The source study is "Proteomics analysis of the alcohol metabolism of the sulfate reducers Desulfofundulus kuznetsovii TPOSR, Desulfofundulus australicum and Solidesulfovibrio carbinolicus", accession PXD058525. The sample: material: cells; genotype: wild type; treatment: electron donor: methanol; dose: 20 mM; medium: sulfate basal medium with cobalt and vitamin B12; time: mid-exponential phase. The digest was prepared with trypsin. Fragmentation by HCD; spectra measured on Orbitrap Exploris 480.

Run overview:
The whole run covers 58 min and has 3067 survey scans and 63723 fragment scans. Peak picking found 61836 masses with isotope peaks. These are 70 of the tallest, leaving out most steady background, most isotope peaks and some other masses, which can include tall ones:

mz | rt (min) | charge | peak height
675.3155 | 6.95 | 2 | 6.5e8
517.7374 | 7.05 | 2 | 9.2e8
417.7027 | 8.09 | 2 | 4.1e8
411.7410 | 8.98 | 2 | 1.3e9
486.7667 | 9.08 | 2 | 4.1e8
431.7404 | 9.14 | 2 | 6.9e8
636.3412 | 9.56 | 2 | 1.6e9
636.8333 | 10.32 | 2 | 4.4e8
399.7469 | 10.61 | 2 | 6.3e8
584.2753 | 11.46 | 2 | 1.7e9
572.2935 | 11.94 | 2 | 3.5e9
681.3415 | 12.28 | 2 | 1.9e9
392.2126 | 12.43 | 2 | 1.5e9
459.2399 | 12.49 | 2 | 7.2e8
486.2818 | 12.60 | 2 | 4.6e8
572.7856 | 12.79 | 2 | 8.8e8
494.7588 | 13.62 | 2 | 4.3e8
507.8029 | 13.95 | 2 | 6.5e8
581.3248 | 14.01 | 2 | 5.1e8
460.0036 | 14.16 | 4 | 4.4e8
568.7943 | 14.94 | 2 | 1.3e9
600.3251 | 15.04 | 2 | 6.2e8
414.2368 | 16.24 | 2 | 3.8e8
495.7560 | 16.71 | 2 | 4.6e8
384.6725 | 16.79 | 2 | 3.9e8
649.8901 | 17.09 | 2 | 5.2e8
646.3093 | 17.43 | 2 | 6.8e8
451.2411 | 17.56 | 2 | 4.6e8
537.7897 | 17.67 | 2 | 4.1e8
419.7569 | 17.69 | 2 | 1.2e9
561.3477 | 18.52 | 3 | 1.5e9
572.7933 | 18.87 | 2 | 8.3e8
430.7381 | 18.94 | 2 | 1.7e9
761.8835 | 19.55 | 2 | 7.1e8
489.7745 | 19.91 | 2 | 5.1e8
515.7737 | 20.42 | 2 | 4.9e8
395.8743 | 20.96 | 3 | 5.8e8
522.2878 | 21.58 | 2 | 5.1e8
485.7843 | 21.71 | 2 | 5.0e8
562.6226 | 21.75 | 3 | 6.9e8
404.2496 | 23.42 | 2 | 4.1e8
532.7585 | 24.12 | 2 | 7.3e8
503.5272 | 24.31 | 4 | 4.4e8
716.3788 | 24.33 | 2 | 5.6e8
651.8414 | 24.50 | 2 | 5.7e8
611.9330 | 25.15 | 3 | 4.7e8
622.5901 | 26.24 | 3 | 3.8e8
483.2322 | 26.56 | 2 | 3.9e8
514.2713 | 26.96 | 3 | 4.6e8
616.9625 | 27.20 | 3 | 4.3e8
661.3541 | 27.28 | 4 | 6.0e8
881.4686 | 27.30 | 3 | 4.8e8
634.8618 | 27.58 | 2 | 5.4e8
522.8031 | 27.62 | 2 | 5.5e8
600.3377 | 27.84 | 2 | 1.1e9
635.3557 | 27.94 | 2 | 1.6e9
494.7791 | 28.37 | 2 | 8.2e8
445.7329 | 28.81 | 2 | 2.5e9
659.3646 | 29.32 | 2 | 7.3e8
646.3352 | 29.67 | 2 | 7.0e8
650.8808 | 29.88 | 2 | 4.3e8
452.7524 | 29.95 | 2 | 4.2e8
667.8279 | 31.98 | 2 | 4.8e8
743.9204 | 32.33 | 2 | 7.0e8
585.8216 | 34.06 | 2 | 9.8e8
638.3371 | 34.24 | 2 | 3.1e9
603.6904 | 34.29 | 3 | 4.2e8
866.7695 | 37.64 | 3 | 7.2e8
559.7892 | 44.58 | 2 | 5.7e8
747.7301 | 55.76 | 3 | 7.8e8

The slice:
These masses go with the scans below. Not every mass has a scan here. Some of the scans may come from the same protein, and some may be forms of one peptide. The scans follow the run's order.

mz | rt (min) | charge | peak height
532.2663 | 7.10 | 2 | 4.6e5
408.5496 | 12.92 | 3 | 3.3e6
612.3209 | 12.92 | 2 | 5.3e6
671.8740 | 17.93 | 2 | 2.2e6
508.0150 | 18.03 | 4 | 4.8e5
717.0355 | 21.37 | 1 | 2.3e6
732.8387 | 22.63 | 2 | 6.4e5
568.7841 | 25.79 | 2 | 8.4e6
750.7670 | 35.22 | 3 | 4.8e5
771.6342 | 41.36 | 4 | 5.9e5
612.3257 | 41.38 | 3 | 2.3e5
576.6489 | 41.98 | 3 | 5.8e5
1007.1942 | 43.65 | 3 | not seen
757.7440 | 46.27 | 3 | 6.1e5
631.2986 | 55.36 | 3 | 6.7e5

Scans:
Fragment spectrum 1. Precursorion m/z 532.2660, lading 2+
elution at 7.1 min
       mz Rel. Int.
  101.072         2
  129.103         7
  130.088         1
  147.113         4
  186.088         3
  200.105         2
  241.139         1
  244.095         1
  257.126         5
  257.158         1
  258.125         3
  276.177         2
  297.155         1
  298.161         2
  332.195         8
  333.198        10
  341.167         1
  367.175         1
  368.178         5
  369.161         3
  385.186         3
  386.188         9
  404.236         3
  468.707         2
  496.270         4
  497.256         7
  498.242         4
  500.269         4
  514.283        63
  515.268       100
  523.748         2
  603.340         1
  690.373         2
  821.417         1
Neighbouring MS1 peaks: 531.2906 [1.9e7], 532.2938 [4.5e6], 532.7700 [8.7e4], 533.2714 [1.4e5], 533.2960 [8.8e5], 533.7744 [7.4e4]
Best candidate: no peptide assigned

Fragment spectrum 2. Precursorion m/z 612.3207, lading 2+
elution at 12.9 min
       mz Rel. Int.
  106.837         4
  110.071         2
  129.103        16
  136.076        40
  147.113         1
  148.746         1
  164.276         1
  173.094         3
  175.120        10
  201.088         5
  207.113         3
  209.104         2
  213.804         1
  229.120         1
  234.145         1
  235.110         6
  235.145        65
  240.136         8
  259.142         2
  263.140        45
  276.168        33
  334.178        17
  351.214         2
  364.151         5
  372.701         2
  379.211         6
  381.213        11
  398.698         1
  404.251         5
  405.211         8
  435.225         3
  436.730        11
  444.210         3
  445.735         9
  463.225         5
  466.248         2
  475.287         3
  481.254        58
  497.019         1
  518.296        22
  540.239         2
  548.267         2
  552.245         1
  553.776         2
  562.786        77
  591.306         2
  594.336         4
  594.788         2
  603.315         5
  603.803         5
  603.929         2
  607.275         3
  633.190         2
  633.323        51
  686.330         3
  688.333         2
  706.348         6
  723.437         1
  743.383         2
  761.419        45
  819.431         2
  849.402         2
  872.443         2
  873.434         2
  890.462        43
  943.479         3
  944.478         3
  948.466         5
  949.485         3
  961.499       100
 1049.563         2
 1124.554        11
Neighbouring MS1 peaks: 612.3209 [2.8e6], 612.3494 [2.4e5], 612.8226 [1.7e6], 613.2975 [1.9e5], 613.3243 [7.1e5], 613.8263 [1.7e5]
Best candidate: VYAEKDIETR (secure, 99%)
Fragment ions: 136.076 is Y immonium, 173.094 is internal AE-CO, 175.120 is y1, 201.088 is internal AE, 207.113 is internal YA-CO, 229.120 is internal DI, 235.110 is internal YA, 235.145 is a2, 259.142 is y2-NH3, 263.140 is b2, 276.168 is y2, 334.178 is b3, 364.151 is internal YAE, 372.701 is y6-NH3^2, 381.213 is y6^2, 405.211 is y3, 435.225 is a4, 436.730 is y7-H2O^2, 444.210 is internal AEKD, 445.735 is y7^2, 463.225 is b4, 481.254 is y8^2, 518.296 is y4, 553.776 is y9-H2O^2, 562.786 is y9^2, 603.315 is parent-H2O^2, 603.803 is parent-NH3^2, 633.323 is y5, 688.333 is b6-H2O, 706.348 is b6, 761.419 is y6, 819.431 is b7, 873.434 is y7-NH3, 890.462 is y7, 944.478 is y8-NH3, 948.466 is b8, 961.499 is y8, 1124.554 is y9

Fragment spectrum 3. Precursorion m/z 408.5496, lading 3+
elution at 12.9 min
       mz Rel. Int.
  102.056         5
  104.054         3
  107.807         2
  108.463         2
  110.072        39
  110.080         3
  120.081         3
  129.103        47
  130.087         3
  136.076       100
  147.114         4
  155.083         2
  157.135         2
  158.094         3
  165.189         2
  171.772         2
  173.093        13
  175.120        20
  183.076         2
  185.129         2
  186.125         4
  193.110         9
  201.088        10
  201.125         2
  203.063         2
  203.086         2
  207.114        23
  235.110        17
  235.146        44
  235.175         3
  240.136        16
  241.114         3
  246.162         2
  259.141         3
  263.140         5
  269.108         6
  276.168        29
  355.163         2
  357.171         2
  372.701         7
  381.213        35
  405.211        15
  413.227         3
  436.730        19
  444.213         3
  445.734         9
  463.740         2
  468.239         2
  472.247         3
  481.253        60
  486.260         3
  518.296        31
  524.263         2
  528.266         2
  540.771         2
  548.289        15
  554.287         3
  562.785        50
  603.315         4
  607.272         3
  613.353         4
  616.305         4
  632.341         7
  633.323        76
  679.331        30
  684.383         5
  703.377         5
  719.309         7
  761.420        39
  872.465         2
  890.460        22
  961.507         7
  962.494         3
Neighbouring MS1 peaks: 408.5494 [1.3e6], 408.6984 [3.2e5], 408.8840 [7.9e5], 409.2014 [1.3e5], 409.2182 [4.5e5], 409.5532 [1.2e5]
Same neutral mass as scan 2, at another charge and at about the same time. The peaks in common include that scan's y5, y6, y6^2, y7, y7^2, y8, y8^2 and y9^2.
Best candidate: VYAEKDIETR (secure, 99%)
Fragment ions: 102.056 is E immonium, 136.076 is Y immonium, 158.094 is y1-NH3, 173.093 is internal AE-CO, 175.120 is y1, 183.076 is internal AE-H2O, 201.088 is internal AE, 207.114 is internal YA-CO, 235.110 is internal YA, 235.146 is a2, 259.141 is y2-NH3, 263.140 is b2, 276.168 is y2, 372.701 is y6-NH3^2, 381.213 is y6^2, 405.211 is y3, 436.730 is y7-H2O^2, 444.213 is internal AEKD, 445.734 is y7^2, 472.247 is y8-H2O^2, 481.253 is y8^2, 486.260 is internal EKDI, 518.296 is y4, 562.785 is y9^2, 633.323 is y5, 761.420 is y6, 890.460 is y7, 961.507 is y8

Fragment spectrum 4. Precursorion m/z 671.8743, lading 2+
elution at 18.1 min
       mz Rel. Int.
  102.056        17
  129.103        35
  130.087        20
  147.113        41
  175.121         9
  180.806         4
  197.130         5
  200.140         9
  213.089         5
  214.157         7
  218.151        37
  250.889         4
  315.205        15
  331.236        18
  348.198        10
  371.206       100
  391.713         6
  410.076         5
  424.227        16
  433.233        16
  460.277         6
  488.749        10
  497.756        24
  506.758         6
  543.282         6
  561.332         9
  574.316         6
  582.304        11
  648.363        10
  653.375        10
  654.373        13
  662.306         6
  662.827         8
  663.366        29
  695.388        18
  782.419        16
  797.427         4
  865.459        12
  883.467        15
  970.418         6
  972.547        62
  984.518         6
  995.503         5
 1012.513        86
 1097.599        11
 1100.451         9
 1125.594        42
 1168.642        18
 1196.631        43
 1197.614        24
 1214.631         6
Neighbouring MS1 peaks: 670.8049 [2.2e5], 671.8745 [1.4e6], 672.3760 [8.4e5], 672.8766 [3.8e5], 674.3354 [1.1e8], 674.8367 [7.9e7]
Best candidate: RVDPNLSTELAK (secure, 99%)
Fragment ions: 102.056 is E immonium, 129.103 is y1-H2O, 130.087 is y1-NH3, 147.113 is y1, 200.140 is y2-H2O, 213.089 is internal DP, 218.151 is y2, 331.236 is y3, 348.198 is b6^2, 371.206 is b3, 391.713 is b7^2, 433.233 is b8-H2O^2, 460.277 is y4, 497.756 is b9-H2O^2, 506.758 is b9^2, 561.332 is y5, 582.304 is b5, 648.363 is y6, 663.366 is parent-NH3^2, 695.388 is b6, 782.419 is b7, 865.459 is b8-H2O, 883.467 is b8, 972.547 is y9, 984.518 is a9, 1012.513 is b9, 1097.599 is a10, 1125.594 is b10, 1168.642 is a11, 1196.631 is b11

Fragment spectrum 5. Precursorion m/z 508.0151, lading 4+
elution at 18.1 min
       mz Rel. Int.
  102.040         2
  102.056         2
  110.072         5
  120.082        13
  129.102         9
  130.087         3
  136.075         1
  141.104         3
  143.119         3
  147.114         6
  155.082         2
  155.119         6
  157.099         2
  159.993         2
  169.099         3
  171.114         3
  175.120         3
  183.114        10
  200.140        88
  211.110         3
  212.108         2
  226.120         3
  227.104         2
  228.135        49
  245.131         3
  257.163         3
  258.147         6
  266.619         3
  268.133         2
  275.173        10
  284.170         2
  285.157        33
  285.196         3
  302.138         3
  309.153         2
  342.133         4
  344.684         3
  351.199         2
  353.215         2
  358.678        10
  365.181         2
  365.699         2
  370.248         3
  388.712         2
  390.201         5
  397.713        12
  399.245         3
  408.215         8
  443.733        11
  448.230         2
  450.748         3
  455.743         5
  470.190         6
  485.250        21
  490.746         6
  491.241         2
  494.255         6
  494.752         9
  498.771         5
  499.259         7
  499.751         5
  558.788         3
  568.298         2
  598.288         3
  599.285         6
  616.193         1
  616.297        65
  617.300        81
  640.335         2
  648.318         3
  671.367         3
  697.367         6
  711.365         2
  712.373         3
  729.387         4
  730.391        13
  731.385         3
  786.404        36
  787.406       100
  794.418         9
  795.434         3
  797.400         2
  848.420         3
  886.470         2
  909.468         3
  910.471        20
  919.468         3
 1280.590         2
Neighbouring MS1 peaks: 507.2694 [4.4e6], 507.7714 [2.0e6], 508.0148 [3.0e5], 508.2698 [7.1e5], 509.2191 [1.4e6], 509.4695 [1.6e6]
Best candidate: HEAGHAIVATFTPGADAVHK (secure, 99%)
Fragment ions: 102.056 is E immonium, 110.072 is H immonium, 120.082 is F immonium, 129.102 is y1-H2O, 130.087 is y1-NH3, 147.114 is y1, 226.120 is internal PGA, 266.619 is b5^2, 284.170 is y2, 285.157 is y5^2, 302.138 is b6^2, 358.678 is b7^2, 388.712 is y8-H2O^2, 397.713 is y8^2, 408.215 is b8^2, 443.733 is b9^2, 448.230 is y9^2, 485.250 is b10-H2O^2, 494.255 is b10^2, 558.788 is b11-H2O^2, 640.335 is y6, 697.367 is y7, 794.418 is y8, 797.400 is b8-H2O, 886.470 is b9

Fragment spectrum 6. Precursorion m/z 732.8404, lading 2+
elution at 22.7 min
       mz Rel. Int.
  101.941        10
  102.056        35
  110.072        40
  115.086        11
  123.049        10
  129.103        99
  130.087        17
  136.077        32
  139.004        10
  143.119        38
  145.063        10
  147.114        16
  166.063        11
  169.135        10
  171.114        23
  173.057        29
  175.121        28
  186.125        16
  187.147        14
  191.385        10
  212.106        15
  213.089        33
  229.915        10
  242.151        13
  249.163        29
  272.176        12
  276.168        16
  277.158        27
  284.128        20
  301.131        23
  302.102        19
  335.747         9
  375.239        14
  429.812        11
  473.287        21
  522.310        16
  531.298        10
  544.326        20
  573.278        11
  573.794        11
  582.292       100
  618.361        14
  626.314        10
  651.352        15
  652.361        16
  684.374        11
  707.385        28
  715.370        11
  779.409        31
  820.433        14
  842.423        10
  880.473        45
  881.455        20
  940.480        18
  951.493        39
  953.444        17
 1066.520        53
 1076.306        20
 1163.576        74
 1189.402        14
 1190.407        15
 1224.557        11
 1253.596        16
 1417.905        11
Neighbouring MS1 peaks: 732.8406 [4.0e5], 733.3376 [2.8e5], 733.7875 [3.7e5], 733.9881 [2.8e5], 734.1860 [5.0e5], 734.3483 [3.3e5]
Best candidate: DGEPDATQEFVTR (secure, 99%)
Fragment ions: 102.056 is E immonium, 145.063 is a2, 173.057 is b2, 175.121 is y1, 276.168 is y2, 284.128 is internal GEP, 302.102 is b3, 375.239 is y3, 522.310 is y4, 573.278 is y10-H2O^2, 582.292 is y10^2, 651.352 is y5, 779.409 is y6, 880.473 is y7, 951.493 is y8, 1066.520 is y9, 1163.576 is y10

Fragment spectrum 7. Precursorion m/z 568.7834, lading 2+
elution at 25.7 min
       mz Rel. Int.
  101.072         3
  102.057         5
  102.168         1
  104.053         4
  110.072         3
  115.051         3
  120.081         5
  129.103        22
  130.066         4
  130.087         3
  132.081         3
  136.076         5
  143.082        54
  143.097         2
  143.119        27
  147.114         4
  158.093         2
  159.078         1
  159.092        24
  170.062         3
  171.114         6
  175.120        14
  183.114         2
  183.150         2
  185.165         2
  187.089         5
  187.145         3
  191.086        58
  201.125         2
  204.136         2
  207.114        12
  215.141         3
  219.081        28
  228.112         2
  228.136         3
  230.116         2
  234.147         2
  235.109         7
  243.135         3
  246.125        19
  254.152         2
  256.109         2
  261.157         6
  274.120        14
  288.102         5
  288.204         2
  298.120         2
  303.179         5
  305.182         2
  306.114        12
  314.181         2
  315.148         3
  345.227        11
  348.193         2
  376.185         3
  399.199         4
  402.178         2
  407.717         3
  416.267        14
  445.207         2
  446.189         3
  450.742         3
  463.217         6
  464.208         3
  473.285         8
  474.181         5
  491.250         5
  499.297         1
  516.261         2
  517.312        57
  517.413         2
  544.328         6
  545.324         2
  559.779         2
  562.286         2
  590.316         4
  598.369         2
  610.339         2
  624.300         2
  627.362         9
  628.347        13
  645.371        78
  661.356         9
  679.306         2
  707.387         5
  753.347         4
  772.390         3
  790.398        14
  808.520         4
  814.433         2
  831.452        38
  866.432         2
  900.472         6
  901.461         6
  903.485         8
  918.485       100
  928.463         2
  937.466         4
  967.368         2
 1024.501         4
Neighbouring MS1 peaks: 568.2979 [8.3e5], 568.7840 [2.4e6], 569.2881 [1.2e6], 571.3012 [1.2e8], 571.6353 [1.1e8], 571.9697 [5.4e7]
Best candidate: SMSWQTAGIR (secure, 99%)
Fragment ions: 101.072 is Q immonium, 104.053 is M immonium, 143.119 is internal GI-CO, 158.093 is y1-NH3, 159.092 is W immonium, 171.114 is internal GI, 175.120 is y1, 191.086 is a2, 219.081 is b2, 230.116 is internal QT, 246.125 is internal SW-CO, 256.109 is internal SW-H2O, 274.120 is internal SW, 288.102 is b3-H2O, 288.204 is y2, 306.114 is b3, 314.181 is y6-H2O^2, 315.148 is internal WQ, 345.227 is y3, 402.178 is internal SWQ, 407.717 is y7-NH3^2, 416.267 is y4, 450.742 is y8-H2O^2, 474.181 is b4-H2O, 499.297 is y5-H2O, 516.261 is y9-H2O^2, 517.312 is y5, 559.779 is parent-H2O^2, 627.362 is y6-H2O, 628.347 is y6-NH3, 645.371 is y6, 831.452 is y7, 900.472 is y8-H2O, 901.461 is y8-NH3, 918.485 is y8
Looks chimeric with: ISALEEFNSK, charge 2, m/z 569.30; its peaks: 147.114 is y1, 201.125 is b2, 234.147 is y2, 624.300 is y5, 753.347 is y6, 790.398 is b7, 866.432 is y7, 937.466 is y8, 1024.501 is y9

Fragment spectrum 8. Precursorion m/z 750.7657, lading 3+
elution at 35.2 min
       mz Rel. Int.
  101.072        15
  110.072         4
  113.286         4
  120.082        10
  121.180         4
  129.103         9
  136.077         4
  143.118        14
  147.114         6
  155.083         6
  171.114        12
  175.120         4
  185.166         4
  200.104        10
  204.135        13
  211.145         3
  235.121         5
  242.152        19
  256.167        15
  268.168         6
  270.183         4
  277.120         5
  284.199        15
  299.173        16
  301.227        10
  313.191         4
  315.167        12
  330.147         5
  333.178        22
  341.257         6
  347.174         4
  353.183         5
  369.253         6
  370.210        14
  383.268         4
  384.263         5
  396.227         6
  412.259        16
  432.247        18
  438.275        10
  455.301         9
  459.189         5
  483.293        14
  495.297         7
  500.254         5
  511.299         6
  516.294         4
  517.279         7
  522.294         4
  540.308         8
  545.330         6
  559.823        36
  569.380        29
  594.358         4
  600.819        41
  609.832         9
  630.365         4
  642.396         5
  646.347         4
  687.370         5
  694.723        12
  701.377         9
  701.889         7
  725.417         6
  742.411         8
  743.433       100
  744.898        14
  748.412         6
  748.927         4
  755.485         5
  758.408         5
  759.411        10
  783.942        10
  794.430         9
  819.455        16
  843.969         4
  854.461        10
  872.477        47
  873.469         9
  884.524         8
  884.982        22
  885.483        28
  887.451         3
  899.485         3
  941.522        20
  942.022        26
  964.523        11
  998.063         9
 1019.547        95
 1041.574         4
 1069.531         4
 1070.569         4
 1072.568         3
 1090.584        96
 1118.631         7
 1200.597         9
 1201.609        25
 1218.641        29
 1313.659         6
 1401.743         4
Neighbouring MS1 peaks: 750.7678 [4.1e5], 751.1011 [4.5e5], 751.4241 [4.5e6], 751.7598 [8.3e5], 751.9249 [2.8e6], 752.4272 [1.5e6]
Best candidate: VGVIIMAATNRPETLDPALLR (probable, 90%)
Fragment ions: 129.103 is a2, 175.120 is y1, 256.167 is b3, 341.257 is a4, 369.253 is b4, 384.263 is y3-NH3, 455.301 is y4-NH3, 569.380 is y5, 748.412 is y13^2, 783.942 is b15^2, 819.455 is y15^2, 884.982 is y16^2, 885.483 is y16^2 M+1, 941.522 is y17^2, 942.022 is y17^2 M+1, 998.063 is y18^2
Looks chimeric with: LGIQAFEPTLVEGK, charge 2, m/z 751.42; its peaks: 147.114 is y1, 171.114 is b2, 204.135 is y2, 284.199 is b3, 333.178 is y3, 412.259 is b4, 432.247 is y4, 483.293 is b5, 545.330 is y5, 630.365 is b6, 743.433 is y7, 759.411 is b7, 872.477 is y8, 1019.547 is y9, 1090.584 is y10, 1218.641 is y11

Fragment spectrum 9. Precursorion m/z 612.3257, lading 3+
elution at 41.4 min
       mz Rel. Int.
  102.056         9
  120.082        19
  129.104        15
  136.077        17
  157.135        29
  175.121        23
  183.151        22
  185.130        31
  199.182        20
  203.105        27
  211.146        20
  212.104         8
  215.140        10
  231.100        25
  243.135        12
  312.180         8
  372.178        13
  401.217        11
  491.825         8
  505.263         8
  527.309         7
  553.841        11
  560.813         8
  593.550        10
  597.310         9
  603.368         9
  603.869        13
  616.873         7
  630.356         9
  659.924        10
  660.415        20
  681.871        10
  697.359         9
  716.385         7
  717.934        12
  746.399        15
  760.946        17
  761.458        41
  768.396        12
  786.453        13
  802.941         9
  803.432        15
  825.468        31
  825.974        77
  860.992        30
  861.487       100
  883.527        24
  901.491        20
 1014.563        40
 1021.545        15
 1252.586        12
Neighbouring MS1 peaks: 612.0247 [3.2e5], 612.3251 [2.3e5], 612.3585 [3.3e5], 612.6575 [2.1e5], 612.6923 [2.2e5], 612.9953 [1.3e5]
Best candidate: TELEEIVDYLKTPER (secure, 99%)
Fragment ions: 102.056 is E immonium, 136.077 is Y immonium, 175.121 is y1, 203.105 is a2, 231.100 is b2, 401.217 is y3, 560.813 is y9^2, 630.356 is y5, 681.871 is y11^2, 697.359 is b6-H2O, 746.399 is y12^2, 802.941 is y13^2, 1021.545 is y8

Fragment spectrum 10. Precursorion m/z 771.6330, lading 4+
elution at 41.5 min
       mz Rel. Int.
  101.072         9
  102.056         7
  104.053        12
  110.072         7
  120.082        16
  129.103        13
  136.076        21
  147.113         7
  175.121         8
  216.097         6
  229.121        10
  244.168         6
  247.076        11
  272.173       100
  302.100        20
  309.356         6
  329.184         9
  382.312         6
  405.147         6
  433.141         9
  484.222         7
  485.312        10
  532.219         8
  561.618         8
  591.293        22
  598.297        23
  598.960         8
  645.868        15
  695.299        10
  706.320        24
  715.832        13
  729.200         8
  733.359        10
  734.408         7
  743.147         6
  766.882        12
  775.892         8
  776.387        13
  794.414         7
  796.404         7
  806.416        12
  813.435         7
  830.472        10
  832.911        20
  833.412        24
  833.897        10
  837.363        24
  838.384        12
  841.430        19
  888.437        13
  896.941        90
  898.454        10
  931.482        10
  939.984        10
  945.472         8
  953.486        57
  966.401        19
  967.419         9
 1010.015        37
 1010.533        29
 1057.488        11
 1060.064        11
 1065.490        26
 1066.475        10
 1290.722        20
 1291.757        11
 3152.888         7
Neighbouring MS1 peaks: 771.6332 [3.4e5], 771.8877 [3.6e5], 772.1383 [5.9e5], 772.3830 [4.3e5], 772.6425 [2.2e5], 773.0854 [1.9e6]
Best candidate: SGAIVGGHDEREQTLNQLLVEMDGFDPR (probable, 90%)
Fragment ions: 101.072 is Q immonium, 102.056 is E immonium, 104.053 is M immonium, 110.072 is H immonium, 120.082 is F immonium, 175.121 is y1, 216.097 is b3, 229.121 is internal VE, 247.076 is internal MD, 272.173 is y2, 329.184 is b4, 433.141 is internal EMDG, 591.293 is y5, 598.297 is b17^3, 706.320 is y6, 766.882 is b15-H2O^2, 775.892 is b15^2, 776.387 is b9-H2O, 832.911 is b16^2, 833.412 is b16^2 M+1, 837.363 is y7, 888.437 is b17-NH3^2, 896.941 is b17^2, 953.486 is b18^2, 966.401 is y8, 1010.015 is b19^2, 1065.490 is y9

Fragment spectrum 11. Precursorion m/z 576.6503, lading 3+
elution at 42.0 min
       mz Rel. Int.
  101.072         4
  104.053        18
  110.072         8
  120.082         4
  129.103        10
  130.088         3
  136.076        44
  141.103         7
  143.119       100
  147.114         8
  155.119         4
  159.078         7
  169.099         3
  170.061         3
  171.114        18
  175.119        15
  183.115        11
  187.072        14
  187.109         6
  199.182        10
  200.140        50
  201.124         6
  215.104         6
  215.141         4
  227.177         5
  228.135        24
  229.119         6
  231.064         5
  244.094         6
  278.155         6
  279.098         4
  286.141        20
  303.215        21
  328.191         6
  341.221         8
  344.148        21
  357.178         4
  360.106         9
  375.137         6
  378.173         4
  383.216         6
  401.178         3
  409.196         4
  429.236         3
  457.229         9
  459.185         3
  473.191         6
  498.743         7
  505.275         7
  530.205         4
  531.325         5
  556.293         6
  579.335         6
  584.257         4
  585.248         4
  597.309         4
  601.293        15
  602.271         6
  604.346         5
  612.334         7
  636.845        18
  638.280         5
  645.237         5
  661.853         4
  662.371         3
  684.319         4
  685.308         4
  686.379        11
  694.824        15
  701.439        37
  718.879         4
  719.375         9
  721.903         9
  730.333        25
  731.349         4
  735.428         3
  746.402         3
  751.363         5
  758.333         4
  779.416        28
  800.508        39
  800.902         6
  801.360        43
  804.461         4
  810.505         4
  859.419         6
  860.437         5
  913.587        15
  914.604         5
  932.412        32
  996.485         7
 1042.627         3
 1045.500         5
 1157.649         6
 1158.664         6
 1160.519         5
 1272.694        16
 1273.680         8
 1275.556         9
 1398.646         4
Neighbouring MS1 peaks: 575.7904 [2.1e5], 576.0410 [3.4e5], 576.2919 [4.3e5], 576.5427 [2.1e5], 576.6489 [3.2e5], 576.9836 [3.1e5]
Best candidate: unassigned

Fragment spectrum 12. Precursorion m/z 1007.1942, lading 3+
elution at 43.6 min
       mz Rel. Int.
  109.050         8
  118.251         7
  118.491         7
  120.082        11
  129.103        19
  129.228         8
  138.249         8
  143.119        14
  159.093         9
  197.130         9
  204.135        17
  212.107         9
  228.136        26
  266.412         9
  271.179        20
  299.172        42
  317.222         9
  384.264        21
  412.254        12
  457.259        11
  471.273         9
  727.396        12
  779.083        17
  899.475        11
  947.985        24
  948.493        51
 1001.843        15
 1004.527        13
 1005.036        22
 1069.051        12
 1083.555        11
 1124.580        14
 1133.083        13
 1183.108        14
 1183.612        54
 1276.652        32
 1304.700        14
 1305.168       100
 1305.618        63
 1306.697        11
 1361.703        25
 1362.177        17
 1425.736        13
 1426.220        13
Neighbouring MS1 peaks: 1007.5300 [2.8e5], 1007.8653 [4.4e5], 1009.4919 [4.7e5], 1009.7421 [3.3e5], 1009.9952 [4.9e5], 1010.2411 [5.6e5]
Best candidate: GIGALGWTQQLPTEDRYLMTQTELLGK (probable, 90%)
Fragment ions: 129.103 is y1-H2O, 143.119 is a2, 159.093 is W immonium, 204.135 is y2, 228.136 is b3, 271.179 is a4, 299.172 is b4, 317.222 is y3, 384.264 is a5, 412.254 is b5, 947.985 is y16^2, 948.493 is y16^2 M+1, 1004.527 is y17^2, 1005.036 is y17^2 M+1, 1183.108 is y20^2, 1306.697 is b13-NH3

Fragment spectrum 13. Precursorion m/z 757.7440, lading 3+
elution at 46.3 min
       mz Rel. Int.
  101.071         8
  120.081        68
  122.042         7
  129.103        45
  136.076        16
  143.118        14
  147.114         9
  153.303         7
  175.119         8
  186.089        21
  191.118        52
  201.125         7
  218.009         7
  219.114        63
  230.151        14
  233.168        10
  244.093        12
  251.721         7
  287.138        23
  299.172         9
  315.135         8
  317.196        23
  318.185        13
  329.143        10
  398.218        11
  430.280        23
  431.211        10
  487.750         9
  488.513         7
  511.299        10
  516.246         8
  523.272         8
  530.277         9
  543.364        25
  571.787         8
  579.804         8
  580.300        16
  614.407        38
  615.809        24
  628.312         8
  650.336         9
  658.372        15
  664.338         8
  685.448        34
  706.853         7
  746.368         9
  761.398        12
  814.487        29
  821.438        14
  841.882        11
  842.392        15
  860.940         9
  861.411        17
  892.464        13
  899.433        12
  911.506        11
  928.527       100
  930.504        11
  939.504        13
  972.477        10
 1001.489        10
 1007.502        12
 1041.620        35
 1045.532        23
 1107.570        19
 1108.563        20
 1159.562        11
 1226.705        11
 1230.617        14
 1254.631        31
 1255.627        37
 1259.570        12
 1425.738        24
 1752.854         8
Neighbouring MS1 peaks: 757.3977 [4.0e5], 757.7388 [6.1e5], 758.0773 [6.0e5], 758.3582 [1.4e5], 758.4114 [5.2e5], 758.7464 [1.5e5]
Best candidate: KTPGFSGADLANAINEAALLAAR (secure, 99%)
Fragment ions: 120.081 is F immonium, 175.119 is y1, 186.089 is internal AN, 230.151 is b2, 244.093 is internal NE, 299.172 is internal LAN, 315.135 is internal NEA, 317.196 is y3, 430.280 is y4, 431.211 is b9^2, 487.750 is b10^2, 523.272 is b11^2, 543.364 is y5, 571.787 is b12-NH3^2, 580.300 is b12^2, 614.407 is y6, 615.809 is b13^2, 685.448 is y7, 814.487 is y8, 861.411 is b9, 911.506 is y9-NH3, 928.527 is y9, 1041.620 is y10, 1045.532 is b11, 1159.562 is b12, 1226.705 is y12, 1230.617 is b13
Looks chimeric with: AFVETGQLGIFTNAYFLGGHK, charge 3, m/z 757.40; its peaks: 147.114 is y1, 219.114 is b2, 318.185 is b3, 398.218 is y4, 511.299 is y5, 658.372 is y6, 821.438 is y7, 1107.570 is y10, 1254.631 is y11

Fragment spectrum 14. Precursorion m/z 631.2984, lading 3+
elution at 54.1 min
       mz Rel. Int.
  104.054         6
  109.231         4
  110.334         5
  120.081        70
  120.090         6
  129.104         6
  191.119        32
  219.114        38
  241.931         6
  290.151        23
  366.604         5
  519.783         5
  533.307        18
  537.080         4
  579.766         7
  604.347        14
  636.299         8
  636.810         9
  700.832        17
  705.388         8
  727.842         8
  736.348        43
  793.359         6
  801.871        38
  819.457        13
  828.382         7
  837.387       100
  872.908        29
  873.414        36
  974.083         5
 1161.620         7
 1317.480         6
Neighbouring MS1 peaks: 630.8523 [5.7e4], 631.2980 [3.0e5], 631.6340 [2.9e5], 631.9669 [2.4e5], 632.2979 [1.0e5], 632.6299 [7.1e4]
Best candidate: no reliable match

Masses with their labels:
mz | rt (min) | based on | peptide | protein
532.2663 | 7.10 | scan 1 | unassigned | -
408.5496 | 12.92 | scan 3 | VYAEKDIETR | ftsH
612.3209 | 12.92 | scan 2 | VYAEKDIETR | ftsH
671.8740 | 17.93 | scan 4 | RVDPNLSTELAK | ftsH
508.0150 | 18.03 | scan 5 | HEAGHAIVATFTPGADAVHK | ftsH
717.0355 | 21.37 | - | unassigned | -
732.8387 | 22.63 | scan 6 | DGEPDATQEFVTR | ftsH
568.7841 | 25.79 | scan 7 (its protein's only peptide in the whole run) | SMSWQTAGIR | (Fe-S)-binding protein (A0A4P6HR28) (rests on one peptide)
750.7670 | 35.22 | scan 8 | VGVIIMAATNRPETLDPALLR | ftsH
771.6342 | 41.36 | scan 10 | SGAIVGGHDEREQTLNQLLVEMDGFDPR | ftsH
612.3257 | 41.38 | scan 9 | TELEEIVDYLKTPER | ftsH
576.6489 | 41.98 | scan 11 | unassigned | -
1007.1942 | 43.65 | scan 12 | GIGALGWTQQLPTEDRYLMTQTELLGK | ftsH
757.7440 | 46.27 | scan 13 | KTPGFSGADLANAINEAALLAAR | ftsH
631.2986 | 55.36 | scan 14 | unassigned | -

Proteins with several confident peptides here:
- Scans 2, 3, 4, 5, 6, 8, 9, 10, 12 and 13: 9 peptides of ATP-dependent zinc metalloprotease FtsH (ftsH, A0A4P6HID3, Solidesulfovibrio carbinolicus). These scans cover residues 72-96, 150-159, 171-185, 270-318, 361-383, 423-442 and 449-475 of its 612 residues.